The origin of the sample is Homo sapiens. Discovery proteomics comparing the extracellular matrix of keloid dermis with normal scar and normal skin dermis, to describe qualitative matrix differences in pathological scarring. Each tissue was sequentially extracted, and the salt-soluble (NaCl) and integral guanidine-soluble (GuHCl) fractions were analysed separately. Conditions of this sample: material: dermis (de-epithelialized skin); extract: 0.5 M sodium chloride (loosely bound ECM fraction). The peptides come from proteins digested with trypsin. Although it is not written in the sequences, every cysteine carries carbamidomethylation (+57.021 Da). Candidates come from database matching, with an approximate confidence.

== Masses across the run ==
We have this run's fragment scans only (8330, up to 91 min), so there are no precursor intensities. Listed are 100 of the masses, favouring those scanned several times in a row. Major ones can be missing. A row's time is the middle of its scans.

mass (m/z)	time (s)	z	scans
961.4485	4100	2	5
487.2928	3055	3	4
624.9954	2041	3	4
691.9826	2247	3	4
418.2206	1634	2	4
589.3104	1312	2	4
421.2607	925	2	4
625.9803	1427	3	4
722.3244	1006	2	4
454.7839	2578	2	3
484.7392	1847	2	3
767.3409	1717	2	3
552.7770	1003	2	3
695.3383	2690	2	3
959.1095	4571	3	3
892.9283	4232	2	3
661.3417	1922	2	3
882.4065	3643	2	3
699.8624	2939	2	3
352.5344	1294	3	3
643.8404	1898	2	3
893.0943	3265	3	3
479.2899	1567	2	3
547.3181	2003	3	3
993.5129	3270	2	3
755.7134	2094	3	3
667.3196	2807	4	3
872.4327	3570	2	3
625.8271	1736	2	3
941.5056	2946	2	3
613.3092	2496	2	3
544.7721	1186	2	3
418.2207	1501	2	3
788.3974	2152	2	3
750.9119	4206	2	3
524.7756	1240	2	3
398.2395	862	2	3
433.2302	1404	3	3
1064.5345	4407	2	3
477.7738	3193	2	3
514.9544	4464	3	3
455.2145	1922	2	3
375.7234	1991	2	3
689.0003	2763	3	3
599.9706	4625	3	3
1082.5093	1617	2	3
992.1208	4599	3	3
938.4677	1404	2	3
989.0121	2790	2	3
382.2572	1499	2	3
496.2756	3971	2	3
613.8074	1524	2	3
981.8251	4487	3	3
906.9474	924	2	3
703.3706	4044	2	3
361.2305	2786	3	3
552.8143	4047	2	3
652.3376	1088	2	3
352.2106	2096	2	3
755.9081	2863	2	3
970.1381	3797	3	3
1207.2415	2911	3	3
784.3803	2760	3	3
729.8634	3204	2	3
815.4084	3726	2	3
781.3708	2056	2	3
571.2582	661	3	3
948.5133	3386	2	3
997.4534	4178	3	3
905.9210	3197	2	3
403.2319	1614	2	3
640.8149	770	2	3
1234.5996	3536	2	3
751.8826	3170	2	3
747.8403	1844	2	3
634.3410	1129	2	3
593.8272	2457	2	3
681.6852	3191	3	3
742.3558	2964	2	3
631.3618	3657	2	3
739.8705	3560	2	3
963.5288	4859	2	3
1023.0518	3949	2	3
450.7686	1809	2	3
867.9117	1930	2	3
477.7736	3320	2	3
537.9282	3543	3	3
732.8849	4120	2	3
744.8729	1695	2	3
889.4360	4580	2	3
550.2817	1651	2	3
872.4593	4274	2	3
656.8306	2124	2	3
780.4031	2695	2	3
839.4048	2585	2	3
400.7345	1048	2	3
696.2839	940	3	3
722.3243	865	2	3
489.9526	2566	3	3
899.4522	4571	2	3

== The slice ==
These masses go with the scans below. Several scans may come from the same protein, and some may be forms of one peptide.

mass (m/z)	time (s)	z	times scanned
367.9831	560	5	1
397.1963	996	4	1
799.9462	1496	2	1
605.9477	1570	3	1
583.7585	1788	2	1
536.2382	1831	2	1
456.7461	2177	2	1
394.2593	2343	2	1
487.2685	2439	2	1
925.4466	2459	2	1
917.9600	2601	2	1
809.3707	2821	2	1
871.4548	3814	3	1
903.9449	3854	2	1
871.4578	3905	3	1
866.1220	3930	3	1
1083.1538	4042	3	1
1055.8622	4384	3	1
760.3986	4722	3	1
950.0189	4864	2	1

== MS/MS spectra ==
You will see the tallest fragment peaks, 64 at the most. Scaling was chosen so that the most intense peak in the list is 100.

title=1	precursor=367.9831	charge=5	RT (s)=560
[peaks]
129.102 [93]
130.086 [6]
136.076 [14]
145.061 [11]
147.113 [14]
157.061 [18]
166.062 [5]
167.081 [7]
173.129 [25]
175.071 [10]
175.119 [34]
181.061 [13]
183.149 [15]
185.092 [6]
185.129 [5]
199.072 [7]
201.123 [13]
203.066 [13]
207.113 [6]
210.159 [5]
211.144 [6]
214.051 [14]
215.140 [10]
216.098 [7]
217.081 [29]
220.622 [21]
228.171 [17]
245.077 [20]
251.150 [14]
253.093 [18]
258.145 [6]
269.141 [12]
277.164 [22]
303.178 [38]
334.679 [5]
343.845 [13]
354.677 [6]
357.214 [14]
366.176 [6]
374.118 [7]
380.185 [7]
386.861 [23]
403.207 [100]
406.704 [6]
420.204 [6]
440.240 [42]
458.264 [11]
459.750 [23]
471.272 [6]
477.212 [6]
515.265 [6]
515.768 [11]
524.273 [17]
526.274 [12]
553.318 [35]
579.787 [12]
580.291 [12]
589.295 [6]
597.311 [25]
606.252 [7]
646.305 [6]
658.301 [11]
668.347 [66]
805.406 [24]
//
Candidate peptides:
  KVETSDEEIHDLHQR, 99%
Peak identities:
| m/z | ion |
|---|---|
| 175.12 | y1+ +R |
| 303.18 | y2+ +Q |
| 440.24 | y3+ +H |
| 220.62 | y3++ |
| 553.32 | y4+ +L |
| 277.16 | y4++ |
| 668.35 | y5+ +D |
| 334.68 | y5++ |
| 805.41 | y6+ +H |
| 403.21 | y6++ |
| 269.14 | y6+++ |
| 459.75 | y7++ +I |
| 524.27 | y8++ +E |
| 646.31 | y10++ +DE |
| 228.17 | b2+ +KV |
| 357.21 | b3+ +E |
| 458.26 | b4+ +T |
| 515.27 | y8-H2O++ |
| 579.79 | y9-H2O++ |
| 210.16 | b2-H2O+ |
| 211.14 | b2-NH3+ |
| 175.07 | internal SD-CO |
| 203.07 | internal SD |
| 217.08 | internal DE-CO |
| 245.08 | internal DE |
| 251.15 | internal IH |
| 253.09 | internal HD |
| 366.18 | internal IHD |
| 374.12 | internal DEE |
| 580.29 | y9-H2O++ 13C |

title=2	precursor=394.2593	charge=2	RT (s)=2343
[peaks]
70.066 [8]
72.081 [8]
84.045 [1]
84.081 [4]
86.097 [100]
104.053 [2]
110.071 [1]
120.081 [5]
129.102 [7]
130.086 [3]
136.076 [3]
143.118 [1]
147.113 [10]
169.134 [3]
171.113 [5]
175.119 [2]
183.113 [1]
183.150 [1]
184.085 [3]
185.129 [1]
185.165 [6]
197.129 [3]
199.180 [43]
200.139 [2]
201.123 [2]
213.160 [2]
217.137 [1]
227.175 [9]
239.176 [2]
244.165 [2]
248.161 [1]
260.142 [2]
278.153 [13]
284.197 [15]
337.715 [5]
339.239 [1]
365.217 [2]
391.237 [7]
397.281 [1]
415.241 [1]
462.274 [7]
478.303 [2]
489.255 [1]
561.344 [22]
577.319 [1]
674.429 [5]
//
Candidate peptides:
  LIVALMK, 99%
Peak identities:
| m/z | ion |
|---|---|
| 147.11 | y1+ +K |
| 278.15 | y2+ +M |
| 391.24 | y3+ +L |
| 462.27 | y4+ +A |
| 561.34 | y5+ +V |
| 674.43 | y6+ +I |
| 337.72 | y6++ |
| 227.18 | b2+ +LI |
| 397.28 | b4+ +VA |
| 129.10 | y1-H2O+ |
| 130.09 | y1-NH3+ |
| 260.14 | y2-H2O+ |
| 199.18 | a2+ |
| 143.12 | internal VA-CO |
| 171.11 | internal VA |
| 185.13 | internal AL |
| 185.17 | internal IV-CO |
| 213.16 | internal IV |
| 284.20 | internal IVA |
| 72.08 | imm(V) |
| 84.08 | imm(K-NH3) |
| 86.10 | imm(L/I) |
| 104.05 | imm(M) |

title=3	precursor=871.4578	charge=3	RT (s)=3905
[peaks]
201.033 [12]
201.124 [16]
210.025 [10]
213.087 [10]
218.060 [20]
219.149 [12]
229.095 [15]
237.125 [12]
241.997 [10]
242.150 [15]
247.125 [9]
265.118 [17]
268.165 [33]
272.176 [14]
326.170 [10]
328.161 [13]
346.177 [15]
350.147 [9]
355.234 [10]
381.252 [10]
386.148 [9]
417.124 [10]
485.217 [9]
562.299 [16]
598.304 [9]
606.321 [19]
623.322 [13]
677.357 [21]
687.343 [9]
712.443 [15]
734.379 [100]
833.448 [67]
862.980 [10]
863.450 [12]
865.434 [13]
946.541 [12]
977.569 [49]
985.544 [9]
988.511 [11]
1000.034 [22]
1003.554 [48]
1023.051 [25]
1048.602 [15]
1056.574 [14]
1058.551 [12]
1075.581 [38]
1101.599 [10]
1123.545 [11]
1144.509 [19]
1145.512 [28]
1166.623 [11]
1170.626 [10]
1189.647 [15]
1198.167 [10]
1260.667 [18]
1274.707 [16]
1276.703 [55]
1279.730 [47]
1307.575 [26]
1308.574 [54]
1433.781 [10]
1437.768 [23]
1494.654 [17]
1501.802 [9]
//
Candidate peptides:
  GCPAVLP(ox)IDHVYGTLGIVGATTTQR, 60%
  anything else, 40%
Peak identities:
| m/z | ion |
|---|---|
| 606.32 | y5+ |
| 677.36 | y6+ +A |
| 734.38 | y7+ +G |
| 833.45 | y8+ +V |
| 946.54 | y9+ +I |
| 1003.55 | y10+ +G |
| 1274.71 | y13+ +GTL |
| 1437.77 | y14+ +Y |
| 218.06 | b2+ +GC |
| 386.15 | b4+ +PA |
| 485.22 | b5+ +V |
| 598.30 | b6+ +L |
| 985.54 | y10-H2O+ |
| 1189.65 | y23-NH3++ |
| 268.17 | internal PAV |
| 381.25 | internal PAVL |

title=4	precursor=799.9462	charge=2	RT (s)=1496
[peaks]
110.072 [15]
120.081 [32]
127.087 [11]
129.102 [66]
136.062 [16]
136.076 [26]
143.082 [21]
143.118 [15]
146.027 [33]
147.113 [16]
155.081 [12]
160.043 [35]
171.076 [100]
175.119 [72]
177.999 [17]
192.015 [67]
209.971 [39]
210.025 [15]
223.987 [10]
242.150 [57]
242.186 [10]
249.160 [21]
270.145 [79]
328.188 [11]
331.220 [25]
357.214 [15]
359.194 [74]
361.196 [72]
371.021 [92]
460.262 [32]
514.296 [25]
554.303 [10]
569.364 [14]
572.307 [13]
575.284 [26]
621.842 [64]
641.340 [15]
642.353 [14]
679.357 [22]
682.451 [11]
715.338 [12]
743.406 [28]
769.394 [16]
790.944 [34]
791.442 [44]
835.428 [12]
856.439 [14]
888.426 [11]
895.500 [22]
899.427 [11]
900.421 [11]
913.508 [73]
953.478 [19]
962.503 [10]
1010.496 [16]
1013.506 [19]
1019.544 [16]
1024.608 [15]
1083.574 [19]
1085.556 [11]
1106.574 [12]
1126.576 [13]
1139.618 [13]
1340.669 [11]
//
Candidate peptides:
  LKDVLLQVDDERR, 99%
Peak identities:
| m/z | ion |
|---|---|
| 175.12 | y1+ +R |
| 331.22 | y2+ +R |
| 460.26 | y3+ +E |
| 575.28 | y4+ +D |
| 572.31 | y9++ |
| 621.84 | y10++ +V |
| 679.36 | y11++ +D |
| 743.41 | y12++ +K |
| 242.19 | b2+ +LK |
| 357.21 | b3+ +D |
| 569.36 | b5+ +VL |
| 682.45 | b6+ +L |
| 1024.61 | b9+ +QVD |
| 1139.62 | b10+ +D |
| 899.43 | y7-H2O+ |
| 900.42 | y7-NH3+ |
| 1013.51 | y8-NH3+ |
| 1126.58 | y9-NH3+ |
| 1340.67 | y11-NH3+ |
| 790.94 | precursor-H2O++ |
| 791.44 | precursor-NH3++ |
| 328.19 | internal DVL |

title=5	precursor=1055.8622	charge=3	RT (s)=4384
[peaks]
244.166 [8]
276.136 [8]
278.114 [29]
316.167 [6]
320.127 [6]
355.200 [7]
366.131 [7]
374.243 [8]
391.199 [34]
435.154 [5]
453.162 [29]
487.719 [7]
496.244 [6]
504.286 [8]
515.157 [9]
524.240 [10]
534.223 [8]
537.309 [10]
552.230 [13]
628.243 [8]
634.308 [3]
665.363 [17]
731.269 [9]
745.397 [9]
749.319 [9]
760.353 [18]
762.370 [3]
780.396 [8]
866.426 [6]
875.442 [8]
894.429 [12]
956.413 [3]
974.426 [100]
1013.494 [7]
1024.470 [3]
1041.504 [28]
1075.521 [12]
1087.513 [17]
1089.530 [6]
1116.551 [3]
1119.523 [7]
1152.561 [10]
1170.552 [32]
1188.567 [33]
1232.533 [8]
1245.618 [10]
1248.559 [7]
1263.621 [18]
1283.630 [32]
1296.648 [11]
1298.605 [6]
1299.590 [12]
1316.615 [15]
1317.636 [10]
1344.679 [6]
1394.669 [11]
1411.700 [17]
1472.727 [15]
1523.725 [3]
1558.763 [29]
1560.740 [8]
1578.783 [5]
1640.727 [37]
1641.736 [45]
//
Candidate peptides:
  KVTGTLDANRSSYDVFQLEFNDGAYNIK, 90%
Peak identities:
| m/z | ion |
|---|---|
| 374.24 | y3+ +NIK |
| 537.31 | y4+ +Y |
| 665.36 | y6+ +GA |
| 780.40 | y7+ +D |
| 894.43 | y8+ +N |
| 1041.50 | y9+ +F |
| 1170.55 | y10+ +E |
| 1283.63 | y11+ +L |
| 1411.70 | y12+ +Q |
| 1558.76 | y13+ +F |
| 762.37 | y7-H2O+ |
| 1024.47 | y9-NH3+ |
| 1152.56 | y10-H2O+ |
| 1394.67 | y12-NH3+ |
| 366.13 | internal SYD |
| 453.16 | internal SSYD |
Looks chimeric with: YNILPEKEEFPFALGVQTLPQTCDEPK [z=3] - y2+ 244.17, b2+ 278.11, b3+ 391.20, b4+ 504.29, y6+ 749.32, y8+ 974.43, y9+ 1087.51, y10+ 1188.57

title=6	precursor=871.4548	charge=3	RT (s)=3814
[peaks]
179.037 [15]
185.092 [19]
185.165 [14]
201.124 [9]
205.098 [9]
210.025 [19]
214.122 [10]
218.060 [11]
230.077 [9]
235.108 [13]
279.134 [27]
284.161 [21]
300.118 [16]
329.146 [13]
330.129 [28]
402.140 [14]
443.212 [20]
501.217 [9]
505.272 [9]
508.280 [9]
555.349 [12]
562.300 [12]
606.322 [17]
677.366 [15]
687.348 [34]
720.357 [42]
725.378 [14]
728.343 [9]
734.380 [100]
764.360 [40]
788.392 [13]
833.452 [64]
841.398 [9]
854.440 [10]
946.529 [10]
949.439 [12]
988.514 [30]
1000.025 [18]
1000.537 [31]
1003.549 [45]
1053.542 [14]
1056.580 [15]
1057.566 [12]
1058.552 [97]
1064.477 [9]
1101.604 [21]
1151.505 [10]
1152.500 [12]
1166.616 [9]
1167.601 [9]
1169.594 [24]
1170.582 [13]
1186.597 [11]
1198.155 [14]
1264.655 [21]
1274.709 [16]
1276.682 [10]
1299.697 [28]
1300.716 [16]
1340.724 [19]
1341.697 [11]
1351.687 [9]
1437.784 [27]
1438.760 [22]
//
Candidate peptides:
  GCP(ox)AVLPIDHVYGTLGIVGATTTQR, 75%
  anything else, 25%
Peak identities:
| m/z | ion |
|---|---|
| 505.27 | y4+ |
| 606.32 | y5+ +T |
| 677.37 | y6+ +A |
| 734.38 | y7+ +G |
| 833.45 | y8+ +V |
| 946.53 | y9+ +I |
| 1003.55 | y10+ +G |
| 1274.71 | y13+ +GTL |
| 1437.78 | y14+ +Y |
| 1000.03 | y19++ |
| 1056.58 | y20++ +L |
| 1198.16 | y23++ +P(ox)AV |
| 218.06 | b2+ +GC |
| 402.14 | b4+ +P(ox)A |
| 501.22 | b5+ +V |
| 284.16 | internal P(ox)AV |
| 562.30 | internal PIDHV |

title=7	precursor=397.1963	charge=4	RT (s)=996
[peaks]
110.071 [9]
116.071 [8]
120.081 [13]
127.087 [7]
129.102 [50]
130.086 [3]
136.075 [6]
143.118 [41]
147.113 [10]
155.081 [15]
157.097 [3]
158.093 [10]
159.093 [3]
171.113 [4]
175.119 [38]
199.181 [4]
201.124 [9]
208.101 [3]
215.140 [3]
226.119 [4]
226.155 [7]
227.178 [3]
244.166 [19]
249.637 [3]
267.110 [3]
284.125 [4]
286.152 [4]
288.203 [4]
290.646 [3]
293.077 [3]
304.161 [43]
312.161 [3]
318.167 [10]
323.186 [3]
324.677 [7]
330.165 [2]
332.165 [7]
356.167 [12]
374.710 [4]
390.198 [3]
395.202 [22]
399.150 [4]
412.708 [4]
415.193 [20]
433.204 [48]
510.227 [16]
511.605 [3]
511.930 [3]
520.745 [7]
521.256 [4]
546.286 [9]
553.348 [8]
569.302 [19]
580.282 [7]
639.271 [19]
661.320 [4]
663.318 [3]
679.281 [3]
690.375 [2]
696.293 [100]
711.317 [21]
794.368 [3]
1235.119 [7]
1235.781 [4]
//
Candidate peptides:
  NKHEAMITDLEER, 99%
Peak identities:
| m/z | ion |
|---|---|
| 175.12 | y1+ +R |
| 304.16 | y2+ +E |
| 433.20 | y3+ +E |
| 546.29 | y4+ +L |
| 661.32 | y5+ +D |
| 580.28 | b5+ |
| 290.65 | b5++ |
| 711.32 | b6+ +M |
| 356.17 | b6++ |
| 412.71 | b7++ +I |
| 520.75 | b9++ +TD |
| 158.09 | y1-NH3+ |
| 286.15 | y2-H2O+ |
| 415.19 | y3-H2O+ |
| 208.10 | y3-H2O++ |
| 663.32 | y11-H2O++ |
| 226.12 | b2-NH3+ |
| 330.17 | internal ITD |
| 395.20 | internal KHE |
| 110.07 | imm(H) |

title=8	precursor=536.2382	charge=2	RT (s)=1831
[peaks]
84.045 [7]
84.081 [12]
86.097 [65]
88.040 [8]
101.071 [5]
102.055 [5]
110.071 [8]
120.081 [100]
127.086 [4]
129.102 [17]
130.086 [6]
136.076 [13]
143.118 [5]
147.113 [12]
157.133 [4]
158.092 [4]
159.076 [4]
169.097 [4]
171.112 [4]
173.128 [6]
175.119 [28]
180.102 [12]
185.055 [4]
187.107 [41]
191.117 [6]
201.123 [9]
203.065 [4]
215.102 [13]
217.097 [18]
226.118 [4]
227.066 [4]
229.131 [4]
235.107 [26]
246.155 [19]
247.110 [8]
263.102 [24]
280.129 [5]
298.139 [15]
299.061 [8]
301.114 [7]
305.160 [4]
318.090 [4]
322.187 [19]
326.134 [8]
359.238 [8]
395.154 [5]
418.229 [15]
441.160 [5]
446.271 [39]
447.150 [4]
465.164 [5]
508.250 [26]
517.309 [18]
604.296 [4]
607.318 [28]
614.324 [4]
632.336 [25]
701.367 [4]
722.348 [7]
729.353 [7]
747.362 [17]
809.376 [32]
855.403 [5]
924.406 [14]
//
Candidate peptides:
  FDSDVGEFR, 99%
Peak identities:
| m/z | ion |
|---|---|
| 175.12 | y1+ +R |
| 322.19 | y2+ +F |
| 508.25 | y4+ +GE |
| 607.32 | y5+ +V |
| 722.35 | y6+ +D |
| 809.38 | y7+ +S |
| 924.41 | y8+ +D |
| 263.10 | b2+ +FD |
| 465.16 | b4+ +SD |
| 158.09 | y1-NH3+ |
| 305.16 | y2-NH3+ |
| 447.15 | b4-H2O+ |
| 235.11 | a2+ |
| 318.09 | internal DSD |
| 84.05 | imm(E-H2O) |
| 88.04 | imm(D) |
| 102.06 | imm(E) |
| 120.08 | imm(F) |

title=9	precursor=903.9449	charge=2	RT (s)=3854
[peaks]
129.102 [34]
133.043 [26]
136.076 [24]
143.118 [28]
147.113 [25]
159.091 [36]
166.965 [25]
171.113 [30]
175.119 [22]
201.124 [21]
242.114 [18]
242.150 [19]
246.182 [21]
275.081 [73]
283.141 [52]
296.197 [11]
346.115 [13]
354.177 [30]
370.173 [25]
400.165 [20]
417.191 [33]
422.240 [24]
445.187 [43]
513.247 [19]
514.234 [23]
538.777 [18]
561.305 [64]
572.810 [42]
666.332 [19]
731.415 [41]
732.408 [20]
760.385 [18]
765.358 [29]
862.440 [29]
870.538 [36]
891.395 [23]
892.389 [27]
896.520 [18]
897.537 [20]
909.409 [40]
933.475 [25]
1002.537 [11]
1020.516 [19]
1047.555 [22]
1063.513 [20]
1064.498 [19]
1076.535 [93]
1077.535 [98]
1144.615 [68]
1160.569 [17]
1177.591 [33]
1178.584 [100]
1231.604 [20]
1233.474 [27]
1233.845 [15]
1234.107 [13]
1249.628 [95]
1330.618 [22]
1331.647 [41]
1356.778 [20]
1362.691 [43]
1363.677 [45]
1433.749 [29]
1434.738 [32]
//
Candidate peptides:
  GGCVALATGSAMGLWEVK, 99%
Peak identities:
| m/z | ion |
|---|---|
| 147.11 | y1+ +K |
| 246.18 | y2+ +V |
| 561.31 | y4+ +WE |
| 731.42 | y6+ +GL |
| 862.44 | y7+ +M |
| 933.48 | y8+ +A |
| 1020.52 | y9+ +S |
| 1077.54 | y10+ +G |
| 1178.58 | y11+ +T |
| 1249.63 | y12+ +A |
| 1362.69 | y13+ +L |
| 1433.75 | y14+ +A |
| 275.08 | b3+ +GGC |
| 445.19 | b5+ +VA |
| 129.10 | y1-H2O+ |
| 1160.57 | y11-H2O+ |
| 1231.60 | y12-H2O+ |
| 417.19 | a5+ |
| 133.04 | imm(C(cam)) |
| 159.09 | imm(W) |

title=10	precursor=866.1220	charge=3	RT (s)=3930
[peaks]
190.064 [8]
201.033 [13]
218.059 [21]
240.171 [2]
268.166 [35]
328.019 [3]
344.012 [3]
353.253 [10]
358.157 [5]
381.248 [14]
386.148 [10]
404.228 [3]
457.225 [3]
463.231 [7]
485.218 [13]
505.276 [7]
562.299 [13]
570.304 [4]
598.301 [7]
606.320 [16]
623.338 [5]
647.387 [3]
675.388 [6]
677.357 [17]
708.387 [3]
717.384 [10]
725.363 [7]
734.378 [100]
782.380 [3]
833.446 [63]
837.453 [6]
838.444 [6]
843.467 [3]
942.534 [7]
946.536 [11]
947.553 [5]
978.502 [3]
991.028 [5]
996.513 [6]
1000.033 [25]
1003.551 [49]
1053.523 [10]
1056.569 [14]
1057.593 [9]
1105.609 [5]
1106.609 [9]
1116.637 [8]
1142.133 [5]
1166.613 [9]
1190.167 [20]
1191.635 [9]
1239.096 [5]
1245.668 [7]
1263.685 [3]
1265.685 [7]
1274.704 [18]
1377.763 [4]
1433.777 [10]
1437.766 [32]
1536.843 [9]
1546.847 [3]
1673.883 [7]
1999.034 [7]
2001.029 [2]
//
Candidate peptides:
  GCPAVLPIDHVYGTLGIVGATTTQR, 99%
Peak identities:
| m/z | ion |
|---|---|
| 404.23 | y3+ +TQR |
| 505.28 | y4+ +T |
| 606.32 | y5+ +T |
| 677.36 | y6+ +A |
| 734.38 | y7+ +G |
| 833.45 | y8+ +V |
| 946.54 | y9+ +I |
| 1003.55 | y10+ +G |
| 1116.64 | y11+ +L |
| 1274.70 | y13+ +GT |
| 1437.77 | y14+ +Y |
| 1536.84 | y15+ +V |
| 1673.88 | y16+ +H |
| 837.45 | y16++ |
| 1000.03 | y19++ +PID |
| 1056.57 | y20++ +L |
| 218.06 | b2+ +GC |
| 386.15 | b4+ +PA |
| 485.22 | b5+ +V |
| 598.30 | b6+ +L |
| 991.03 | y19-H2O++ |
| 190.06 | a2+ |
| 358.16 | a4+ |
| 457.23 | a5+ |
| 570.30 | a6+ |
| 268.17 | internal PAV |
| 381.25 | internal PAVL |
| 463.23 | internal PIDH |
| 562.30 | internal PIDHV |
| 725.36 | internal PIDHVY |

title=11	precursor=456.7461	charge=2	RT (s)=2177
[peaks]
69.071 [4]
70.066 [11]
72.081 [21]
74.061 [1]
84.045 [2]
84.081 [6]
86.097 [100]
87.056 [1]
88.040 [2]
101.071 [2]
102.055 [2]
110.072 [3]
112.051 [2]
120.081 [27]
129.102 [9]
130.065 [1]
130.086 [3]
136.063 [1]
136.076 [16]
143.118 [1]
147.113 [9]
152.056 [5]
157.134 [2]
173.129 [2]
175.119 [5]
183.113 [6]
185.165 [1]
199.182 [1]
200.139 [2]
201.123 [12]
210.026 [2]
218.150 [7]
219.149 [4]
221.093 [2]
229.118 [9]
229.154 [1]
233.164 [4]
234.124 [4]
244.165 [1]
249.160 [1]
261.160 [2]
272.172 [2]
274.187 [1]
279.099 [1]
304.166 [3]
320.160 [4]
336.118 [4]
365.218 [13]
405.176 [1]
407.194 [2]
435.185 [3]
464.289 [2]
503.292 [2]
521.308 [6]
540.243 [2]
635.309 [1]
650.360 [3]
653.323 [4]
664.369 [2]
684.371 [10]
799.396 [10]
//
Candidate peptides:
  IDYGVFAK, 99%
Peak identities:
| m/z | ion |
|---|---|
| 147.11 | y1+ +K |
| 218.15 | y2+ +A |
| 365.22 | y3+ +F |
| 464.29 | y4+ +V |
| 521.31 | y5+ +G |
| 261.16 | y5++ |
| 684.37 | y6+ +Y |
| 799.40 | y7+ +D |
| 229.12 | b2+ +ID |
| 129.10 | y1-H2O+ |
| 130.09 | y1-NH3+ |
| 200.14 | y2-H2O+ |
| 201.12 | a2+ |
| 221.09 | internal YG |
| 279.10 | internal DY |
| 304.17 | internal GVF |
| 320.16 | internal YGV |
| 336.12 | internal DYG |
| 435.19 | internal DYGV |
| 72.08 | imm(V) |
| 84.08 | imm(K-NH3) |
| 86.10 | imm(L/I) |
| 88.04 | imm(D) |
| 120.08 | imm(F) |
| 136.08 | imm(Y) |

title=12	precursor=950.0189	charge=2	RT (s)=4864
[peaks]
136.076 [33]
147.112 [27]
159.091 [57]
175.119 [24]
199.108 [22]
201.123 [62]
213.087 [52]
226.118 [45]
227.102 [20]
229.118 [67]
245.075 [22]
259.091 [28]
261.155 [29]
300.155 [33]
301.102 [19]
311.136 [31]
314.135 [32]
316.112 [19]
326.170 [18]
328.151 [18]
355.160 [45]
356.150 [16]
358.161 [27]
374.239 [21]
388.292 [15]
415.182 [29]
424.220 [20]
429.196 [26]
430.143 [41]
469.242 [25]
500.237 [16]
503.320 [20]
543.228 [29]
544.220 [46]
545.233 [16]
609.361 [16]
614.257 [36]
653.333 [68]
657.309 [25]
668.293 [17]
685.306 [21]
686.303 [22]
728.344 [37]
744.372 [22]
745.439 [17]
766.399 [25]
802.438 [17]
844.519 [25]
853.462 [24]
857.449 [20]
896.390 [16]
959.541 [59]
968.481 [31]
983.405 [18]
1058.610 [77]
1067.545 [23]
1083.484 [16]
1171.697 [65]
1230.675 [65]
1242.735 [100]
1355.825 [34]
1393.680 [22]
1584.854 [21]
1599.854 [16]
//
Candidate peptides:
  DLADELALVDVIEDKLK, 99%
Peak identities:
| m/z | ion |
|---|---|
| 147.11 | y1+ +K |
| 388.29 | y3+ +KL |
| 503.32 | y4+ +D |
| 745.44 | y6+ +IE |
| 844.52 | y7+ +V |
| 959.54 | y8+ +D |
| 1058.61 | y9+ +V |
| 1171.70 | y10+ +L |
| 1242.74 | y11+ +A |
| 1355.83 | y12+ +L |
| 229.12 | b2+ +DL |
| 300.16 | b3+ +A |
| 415.18 | b4+ +D |
| 544.22 | b5+ +E |
| 657.31 | b6+ +L |
| 728.34 | b7+ +A |
| 201.12 | a2+ |
| 316.11 | internal ADE |
| 358.16 | internal DEL |
| 429.20 | internal LADE |

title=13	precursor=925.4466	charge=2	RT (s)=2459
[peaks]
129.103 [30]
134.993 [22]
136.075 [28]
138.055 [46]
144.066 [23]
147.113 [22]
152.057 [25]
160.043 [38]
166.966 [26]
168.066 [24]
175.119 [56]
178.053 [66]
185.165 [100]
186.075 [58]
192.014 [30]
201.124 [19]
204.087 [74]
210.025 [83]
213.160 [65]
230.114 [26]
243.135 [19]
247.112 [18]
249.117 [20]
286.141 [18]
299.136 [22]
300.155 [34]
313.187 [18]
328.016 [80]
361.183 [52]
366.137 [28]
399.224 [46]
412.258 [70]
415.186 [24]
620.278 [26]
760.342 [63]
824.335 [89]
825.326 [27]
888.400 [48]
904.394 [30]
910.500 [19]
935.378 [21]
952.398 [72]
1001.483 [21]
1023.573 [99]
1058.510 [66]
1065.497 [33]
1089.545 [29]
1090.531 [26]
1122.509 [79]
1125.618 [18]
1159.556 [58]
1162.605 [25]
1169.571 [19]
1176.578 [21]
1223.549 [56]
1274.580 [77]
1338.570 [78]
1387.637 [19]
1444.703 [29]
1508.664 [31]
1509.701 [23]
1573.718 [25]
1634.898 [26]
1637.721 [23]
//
Candidate peptides:
  VIEGLDTGLQGM(ox)CVGER, 99%
Peak identities:
| m/z | ion |
|---|---|
| 175.12 | y1+ +R |
| 361.18 | y3+ +GE |
| 620.28 | y5+ +CV |
| 824.34 | y7+ +GM(ox) |
| 952.40 | y8+ +Q |
| 1065.50 | y9+ +L |
| 1122.51 | y10+ +G |
| 1223.55 | y11+ +T |
| 1338.57 | y12+ +D |
| 1508.66 | y14+ +GL |
| 1637.72 | y15+ +E |
| 213.16 | b2+ +VI |
| 399.22 | b4+ +EG |
| 760.34 | y7-CH4SO+ |
| 888.40 | y8-CH4SO+ |
| 935.38 | y8-NH3+ |
| 1001.48 | y9-CH4SO+ |
| 1058.51 | y10-CH4SO+ |
| 1159.56 | y11-CH4SO+ |
| 1274.58 | y12-CH4SO+ |
| 1573.72 | y15-CH4SO+ |
| 185.17 | a2+ |
| 286.14 | internal GLD |
| 300.16 | internal IEG |
| 415.19 | internal EGLD |

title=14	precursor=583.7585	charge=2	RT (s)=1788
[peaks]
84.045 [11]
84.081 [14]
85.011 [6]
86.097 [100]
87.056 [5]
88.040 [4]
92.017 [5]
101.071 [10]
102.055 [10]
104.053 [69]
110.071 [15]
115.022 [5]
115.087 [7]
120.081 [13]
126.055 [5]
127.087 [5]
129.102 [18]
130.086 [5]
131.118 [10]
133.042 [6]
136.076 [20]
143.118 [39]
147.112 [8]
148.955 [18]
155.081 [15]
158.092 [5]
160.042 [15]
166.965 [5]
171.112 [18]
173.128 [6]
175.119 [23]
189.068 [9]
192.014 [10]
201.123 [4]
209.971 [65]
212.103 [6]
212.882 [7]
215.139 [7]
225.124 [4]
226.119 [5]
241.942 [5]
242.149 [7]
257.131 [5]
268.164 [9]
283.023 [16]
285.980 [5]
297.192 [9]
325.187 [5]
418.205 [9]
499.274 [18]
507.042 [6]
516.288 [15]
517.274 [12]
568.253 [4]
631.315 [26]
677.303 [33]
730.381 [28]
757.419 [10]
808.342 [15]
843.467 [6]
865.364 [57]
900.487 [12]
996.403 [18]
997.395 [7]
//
Candidate peptides:
  GLMGMCVNER, 99%
Peak identities:
| m/z | ion |
|---|---|
| 175.12 | y1+ +R |
| 418.21 | y3+ +NE |
| 517.27 | y4+ +V |
| 677.30 | y5+ +C |
| 808.34 | y6+ +M |
| 865.36 | y7+ +G |
| 996.40 | y8+ +M |
| 171.11 | b2+ +GL |
| 158.09 | y1-NH3+ |
| 143.12 | a2+ |
| 189.07 | internal MG |
| 84.05 | imm(E-H2O) |
| 86.10 | imm(L/I) |
| 87.06 | imm(N) |
| 102.06 | imm(E) |
| 104.05 | imm(M) |
| 133.04 | imm(C(cam)) |

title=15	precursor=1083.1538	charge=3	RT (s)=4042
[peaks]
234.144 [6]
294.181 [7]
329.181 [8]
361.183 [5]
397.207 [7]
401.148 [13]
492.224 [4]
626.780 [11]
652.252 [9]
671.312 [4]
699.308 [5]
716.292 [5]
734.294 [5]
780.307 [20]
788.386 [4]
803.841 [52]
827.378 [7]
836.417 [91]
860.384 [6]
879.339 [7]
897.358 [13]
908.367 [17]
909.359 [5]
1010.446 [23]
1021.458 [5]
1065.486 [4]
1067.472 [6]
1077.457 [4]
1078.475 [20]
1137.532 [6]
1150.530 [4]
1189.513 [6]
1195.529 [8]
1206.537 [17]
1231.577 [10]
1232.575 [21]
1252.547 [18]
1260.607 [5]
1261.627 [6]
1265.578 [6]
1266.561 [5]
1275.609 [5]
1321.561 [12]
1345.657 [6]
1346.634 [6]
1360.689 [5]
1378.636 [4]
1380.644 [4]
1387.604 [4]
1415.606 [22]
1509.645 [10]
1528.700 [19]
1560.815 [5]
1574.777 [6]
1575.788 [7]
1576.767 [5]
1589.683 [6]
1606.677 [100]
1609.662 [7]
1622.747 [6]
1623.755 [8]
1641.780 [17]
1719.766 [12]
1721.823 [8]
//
Candidate peptides:
  NHTYN(deam)TYIGQGYIIPGMDQGLQGACMGER picked at isotope +2, 45%
  N(deam)HTYNTYIGQGYIIPGMDQGLQGACMGER picked at isotope +2, 30%
  NHTYNTYIGQ(deam)GYIIPGMDQGLQGACMGER picked at isotope +2, 10%
Peak identities (best match):
| m/z | ion |
|---|---|
| 361.18 | y3+ +GER |
| 492.22 | y4+ +M |
| 652.25 | y5+ +C |
| 780.31 | y7+ +GA |
| 908.37 | y8+ +Q |
| 1021.46 | y9+ +L |
| 1078.48 | y10+ +G |
| 1206.54 | y11+ +Q |
| 1321.56 | y12+ +D |
| 1606.68 | y15+ +PGM |
| 803.84 | y15++ |
| 1719.77 | y16+ +I |
| 860.38 | y16++ |
| 1189.51 | y11-NH3+ |
| 1622.75 | b14-NH3+ |
| 401.15 | internal PGMD |
| 1623.76 | b14-NH3+ 13C |

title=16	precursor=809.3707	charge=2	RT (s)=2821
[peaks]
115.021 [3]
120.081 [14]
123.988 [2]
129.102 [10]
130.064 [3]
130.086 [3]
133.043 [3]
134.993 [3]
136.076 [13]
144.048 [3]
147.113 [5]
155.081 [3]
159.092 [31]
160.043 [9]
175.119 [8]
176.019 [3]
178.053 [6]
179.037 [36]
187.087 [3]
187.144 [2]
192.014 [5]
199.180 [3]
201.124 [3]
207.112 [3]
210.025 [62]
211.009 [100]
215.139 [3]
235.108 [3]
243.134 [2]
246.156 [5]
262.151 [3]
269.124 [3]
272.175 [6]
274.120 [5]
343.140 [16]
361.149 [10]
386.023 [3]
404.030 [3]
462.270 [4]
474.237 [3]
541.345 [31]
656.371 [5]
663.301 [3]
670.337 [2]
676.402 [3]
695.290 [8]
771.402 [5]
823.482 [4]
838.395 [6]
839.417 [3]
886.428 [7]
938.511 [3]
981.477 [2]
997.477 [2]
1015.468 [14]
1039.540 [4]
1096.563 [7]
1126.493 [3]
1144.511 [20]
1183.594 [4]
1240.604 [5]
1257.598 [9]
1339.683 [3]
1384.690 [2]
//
Candidate peptides:
  SSWLEEDDDPVVAR, 99%
Peak identities:
| m/z | ion |
|---|---|
| 175.12 | y1+ +R |
| 246.16 | y2+ +A |
| 541.35 | y5+ +PVV |
| 656.37 | y6+ +D |
| 771.40 | y7+ +D |
| 886.43 | y8+ +D |
| 1015.47 | y9+ +E |
| 1144.51 | y10+ +E |
| 1257.60 | y11+ +L |
| 361.15 | b3+ +SSW |
| 474.24 | b4+ +L |
| 1126.49 | y10-H2O+ |
| 343.14 | b3-H2O+ |
| 159.09 | imm(W) |

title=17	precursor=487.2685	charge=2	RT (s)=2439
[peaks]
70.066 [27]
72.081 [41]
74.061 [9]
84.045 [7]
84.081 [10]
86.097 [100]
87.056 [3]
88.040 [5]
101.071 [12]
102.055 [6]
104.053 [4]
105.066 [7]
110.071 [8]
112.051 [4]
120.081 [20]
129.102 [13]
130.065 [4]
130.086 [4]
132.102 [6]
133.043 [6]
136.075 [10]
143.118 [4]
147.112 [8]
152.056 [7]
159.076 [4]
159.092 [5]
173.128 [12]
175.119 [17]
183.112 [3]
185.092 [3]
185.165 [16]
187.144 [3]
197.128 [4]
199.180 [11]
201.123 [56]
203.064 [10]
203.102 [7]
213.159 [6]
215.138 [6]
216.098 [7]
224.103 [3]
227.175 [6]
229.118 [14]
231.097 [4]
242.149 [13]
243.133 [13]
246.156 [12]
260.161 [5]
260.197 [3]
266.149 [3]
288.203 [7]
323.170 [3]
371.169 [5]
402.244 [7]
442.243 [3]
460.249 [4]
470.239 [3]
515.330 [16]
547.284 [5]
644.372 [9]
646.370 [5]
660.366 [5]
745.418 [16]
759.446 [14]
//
Candidate peptides:
  DLTELVQR, 99%
Peak identities:
| m/z | ion |
|---|---|
| 175.12 | y1+ +R |
| 402.24 | y3+ +VQ |
| 515.33 | y4+ +L |
| 644.37 | y5+ +E |
| 745.42 | y6+ +T |
| 229.12 | b2+ +DL |
| 88.04 | a1+ |
| 201.12 | a2+ |
| 185.17 | internal LV-CO |
| 187.14 | internal LT-CO |
| 197.13 | internal LT-H2O |
| 203.10 | internal TE-CO |
| 213.16 | internal LV |
| 215.14 | internal LT |
| 231.10 | internal TE |
| 243.13 | internal EL |
| 72.08 | imm(V) |
| 74.06 | imm(T) |
| 84.05 | imm(E-H2O) |
| 86.10 | imm(L/I) |
| 101.07 | imm(Q) |
| 102.06 | imm(E) |

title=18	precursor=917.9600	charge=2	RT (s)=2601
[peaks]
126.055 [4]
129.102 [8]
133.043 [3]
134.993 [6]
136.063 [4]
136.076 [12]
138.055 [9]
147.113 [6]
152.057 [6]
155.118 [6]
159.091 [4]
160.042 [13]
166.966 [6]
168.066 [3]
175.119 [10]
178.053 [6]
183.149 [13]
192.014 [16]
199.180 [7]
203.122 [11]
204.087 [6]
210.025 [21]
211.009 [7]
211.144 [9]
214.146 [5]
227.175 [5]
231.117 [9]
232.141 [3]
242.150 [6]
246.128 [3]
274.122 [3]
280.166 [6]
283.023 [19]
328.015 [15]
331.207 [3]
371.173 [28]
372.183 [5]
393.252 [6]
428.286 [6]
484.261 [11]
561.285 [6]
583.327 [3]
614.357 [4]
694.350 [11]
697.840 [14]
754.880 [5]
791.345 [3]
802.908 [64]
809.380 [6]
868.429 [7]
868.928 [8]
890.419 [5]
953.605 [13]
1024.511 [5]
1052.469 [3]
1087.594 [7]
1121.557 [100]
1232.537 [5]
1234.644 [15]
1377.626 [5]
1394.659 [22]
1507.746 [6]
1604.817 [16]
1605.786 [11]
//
Candidate peptides:
  VMPICLPSKDYAEVGR, 99%
Peak identities:
| m/z | ion |
|---|---|
| 175.12 | y1+ +R |
| 232.14 | y2+ +G |
| 331.21 | y3+ +V |
| 694.35 | y6+ +YAE |
| 809.38 | y7+ +D |
| 1024.51 | y9+ +SK |
| 1121.56 | y10+ +P |
| 561.29 | y10++ |
| 1234.64 | y11+ +L |
| 1394.66 | y12+ +C |
| 697.84 | y12++ |
| 1507.75 | y13+ +I |
| 1604.82 | y14+ +P |
| 802.91 | y14++ |
| 868.43 | y15++ +M |
| 231.12 | b2+ +VM |
| 203.12 | a2+ |
| 183.15 | internal PI-CO |
| 211.14 | internal PI |
| 246.13 | internal IC-CO |
| 274.12 | internal IC |
| 371.17 | internal PIC |
| 484.26 | internal PICL |
| 133.04 | imm(C(cam)) |
| 136.08 | imm(Y) |
| 868.93 | y15++ 13C |

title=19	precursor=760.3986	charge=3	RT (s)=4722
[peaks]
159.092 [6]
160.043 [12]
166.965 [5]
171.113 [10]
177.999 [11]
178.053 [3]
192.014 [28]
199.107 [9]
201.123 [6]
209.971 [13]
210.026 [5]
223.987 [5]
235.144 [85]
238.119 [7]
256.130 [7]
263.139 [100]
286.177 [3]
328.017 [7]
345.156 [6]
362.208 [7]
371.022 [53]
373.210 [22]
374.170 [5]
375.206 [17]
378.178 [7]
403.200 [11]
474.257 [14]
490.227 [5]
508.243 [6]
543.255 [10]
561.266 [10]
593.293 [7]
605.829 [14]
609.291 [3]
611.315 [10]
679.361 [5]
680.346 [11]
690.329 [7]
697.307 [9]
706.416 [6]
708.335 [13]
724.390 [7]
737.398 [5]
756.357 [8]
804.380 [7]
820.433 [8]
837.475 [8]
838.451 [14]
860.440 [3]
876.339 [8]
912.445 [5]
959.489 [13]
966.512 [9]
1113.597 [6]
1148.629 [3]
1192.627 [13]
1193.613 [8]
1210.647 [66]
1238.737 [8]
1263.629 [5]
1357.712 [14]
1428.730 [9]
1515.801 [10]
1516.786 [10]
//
Candidate peptides:
  VYVPTGFSAFPFELLHTPEK, 99%
Peak identities:
| m/z | ion |
|---|---|
| 373.21 | y3+ +PEK |
| 474.26 | y4+ +T |
| 611.32 | y5+ +H |
| 724.39 | y6+ +L |
| 837.48 | y7+ +L |
| 966.51 | y8+ +E |
| 1113.60 | y9+ +F |
| 1210.65 | y10+ +P |
| 605.83 | y10++ |
| 1357.71 | y11+ +F |
| 679.36 | y11++ |
| 1428.73 | y12+ +A |
| 1515.80 | y13+ +S |
| 860.44 | y15++ +GF |
| 959.49 | y17++ +PT |
| 263.14 | b2+ +VY |
| 362.21 | b3+ +V |
| 1192.63 | y10-H2O+ |
| 1193.61 | y10-NH3+ |
| 235.14 | a2+ |
| 171.11 | internal PT-CO |
| 199.11 | internal PT |
| 238.12 | internal PTG-H2O |
| 256.13 | internal PTG |
| 374.17 | internal PFE |
| 403.20 | internal PTGF |
| 490.23 | internal PTGFS |
| 561.27 | internal PTGFSA |
| 737.40 | internal PFELLH |

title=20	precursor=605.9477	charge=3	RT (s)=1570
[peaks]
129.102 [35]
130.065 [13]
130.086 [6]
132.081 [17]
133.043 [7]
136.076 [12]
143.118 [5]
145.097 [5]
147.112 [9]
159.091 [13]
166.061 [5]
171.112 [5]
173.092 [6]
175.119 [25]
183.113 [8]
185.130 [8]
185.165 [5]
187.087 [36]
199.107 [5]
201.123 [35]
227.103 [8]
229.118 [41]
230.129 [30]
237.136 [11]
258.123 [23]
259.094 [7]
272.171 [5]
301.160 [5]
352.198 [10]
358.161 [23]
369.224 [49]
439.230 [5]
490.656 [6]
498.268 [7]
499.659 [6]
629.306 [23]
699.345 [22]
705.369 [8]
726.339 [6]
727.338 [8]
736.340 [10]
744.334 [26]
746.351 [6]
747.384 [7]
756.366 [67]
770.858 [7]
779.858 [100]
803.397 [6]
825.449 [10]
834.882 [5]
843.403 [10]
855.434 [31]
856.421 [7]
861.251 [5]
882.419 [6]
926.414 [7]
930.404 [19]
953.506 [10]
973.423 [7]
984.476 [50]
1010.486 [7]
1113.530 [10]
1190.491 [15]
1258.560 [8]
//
Candidate peptides:
  AWSGRPASCVDMEPPR, 99%
Peak identities:
| m/z | ion |
|---|---|
| 175.12 | y1+ +R |
| 272.17 | y2+ +P |
| 369.22 | y3+ +P |
| 498.27 | y4+ +E |
| 629.31 | y5+ +M |
| 744.33 | y6+ +D |
| 843.40 | y7+ +V |
| 1258.56 | y11+ |
| 736.34 | y13++ +GR |
| 779.86 | y14++ +S |
| 258.12 | b2+ +AW |
| 973.42 | b9+ |
| 352.20 | y3-NH3+ |
| 727.34 | y13-H2O++ |
| 770.86 | y14-H2O++ |
| 230.13 | a2+ |
| 301.16 | internal SGR |
| 133.04 | imm(C(cam)) |
| 159.09 | imm(W) |
Looks chimeric with: VEEVGPYTYR [z=2] - b2+ 229.12, b3+ 358.16, y3+ 439.23, y5+ 699.35, y6+ 756.37, y7+ 855.43, y8+ 984.48

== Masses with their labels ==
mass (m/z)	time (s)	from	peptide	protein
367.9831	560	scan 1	KVETSDEEIHDLHQR	EPHX1
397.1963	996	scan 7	NKHEAMITDLEER	MYH9
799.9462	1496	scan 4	LKDVLLQVDDERR	MYH9
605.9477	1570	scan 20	AWSGRPASCVDMEPPR	SRPX
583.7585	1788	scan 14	GLMGMCVNER	FKBP10
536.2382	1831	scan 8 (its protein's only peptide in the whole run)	FDSDVGEFR	HLA-DPB1 (or a close relative) (rests on one peptide)
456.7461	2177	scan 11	IDYGVFAK	OMD
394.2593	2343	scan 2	LIVALMK	ANXA5 (or a close relative)
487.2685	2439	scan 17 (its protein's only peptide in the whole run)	DLTELVQR	FUT8 (rests on one peptide)
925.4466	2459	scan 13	VIEGLDTGLQGM(ox)CVGER	FKBP10
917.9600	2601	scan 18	VMPICLPSKDYAEVGR	HP
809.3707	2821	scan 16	SSWLEEDDDPVVAR	P4HA2
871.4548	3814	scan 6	GCP(ox)AVLPIDHVYGTLGIVGATTTQR (uncertain)	POSTN, if the peptide is right
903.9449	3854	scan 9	GGCVALATGSAMGLWEVK	MRC2
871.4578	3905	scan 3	GCPAVLP(ox)IDHVYGTLGIVGATTTQR (uncertain)	POSTN, if the peptide is right
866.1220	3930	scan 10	GCPAVLPIDHVYGTLGIVGATTTQR	POSTN
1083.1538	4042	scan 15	NHTYN(deam)TYIGQGYIIPGMDQGLQGACMGER picked at isotope +2 (uncertain)	FKBP10
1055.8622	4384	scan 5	KVTGTLDANRSSYDVFQLEFNDGAYNIK	FSCN1
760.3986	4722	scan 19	VYVPTGFSAFPFELLHTPEK	EPHX1
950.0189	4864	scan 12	DLADELALVDVIEDKLK	LDHA

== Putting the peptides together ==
- Scans 1 and 19: 2 peptides of Epoxide hydrolase 1 (EPHX1, P07099). These scans cover residues 52-66 and 392-411 of its 455 residues.
- Scans 4 and 7: 2 peptides of Myosin-9 (MYH9, P35579). These scans cover residues 1023-1035 and 1844-1856 of its 1960 residues.
- Scans 13, 14 and 15: 3 peptides of Peptidyl-prolyl cis-trans isomerase FKBP10 (FKBP10, Q96AY3). These scans cover residues 105-114, 310-338 and 435-451 of its 582 residues.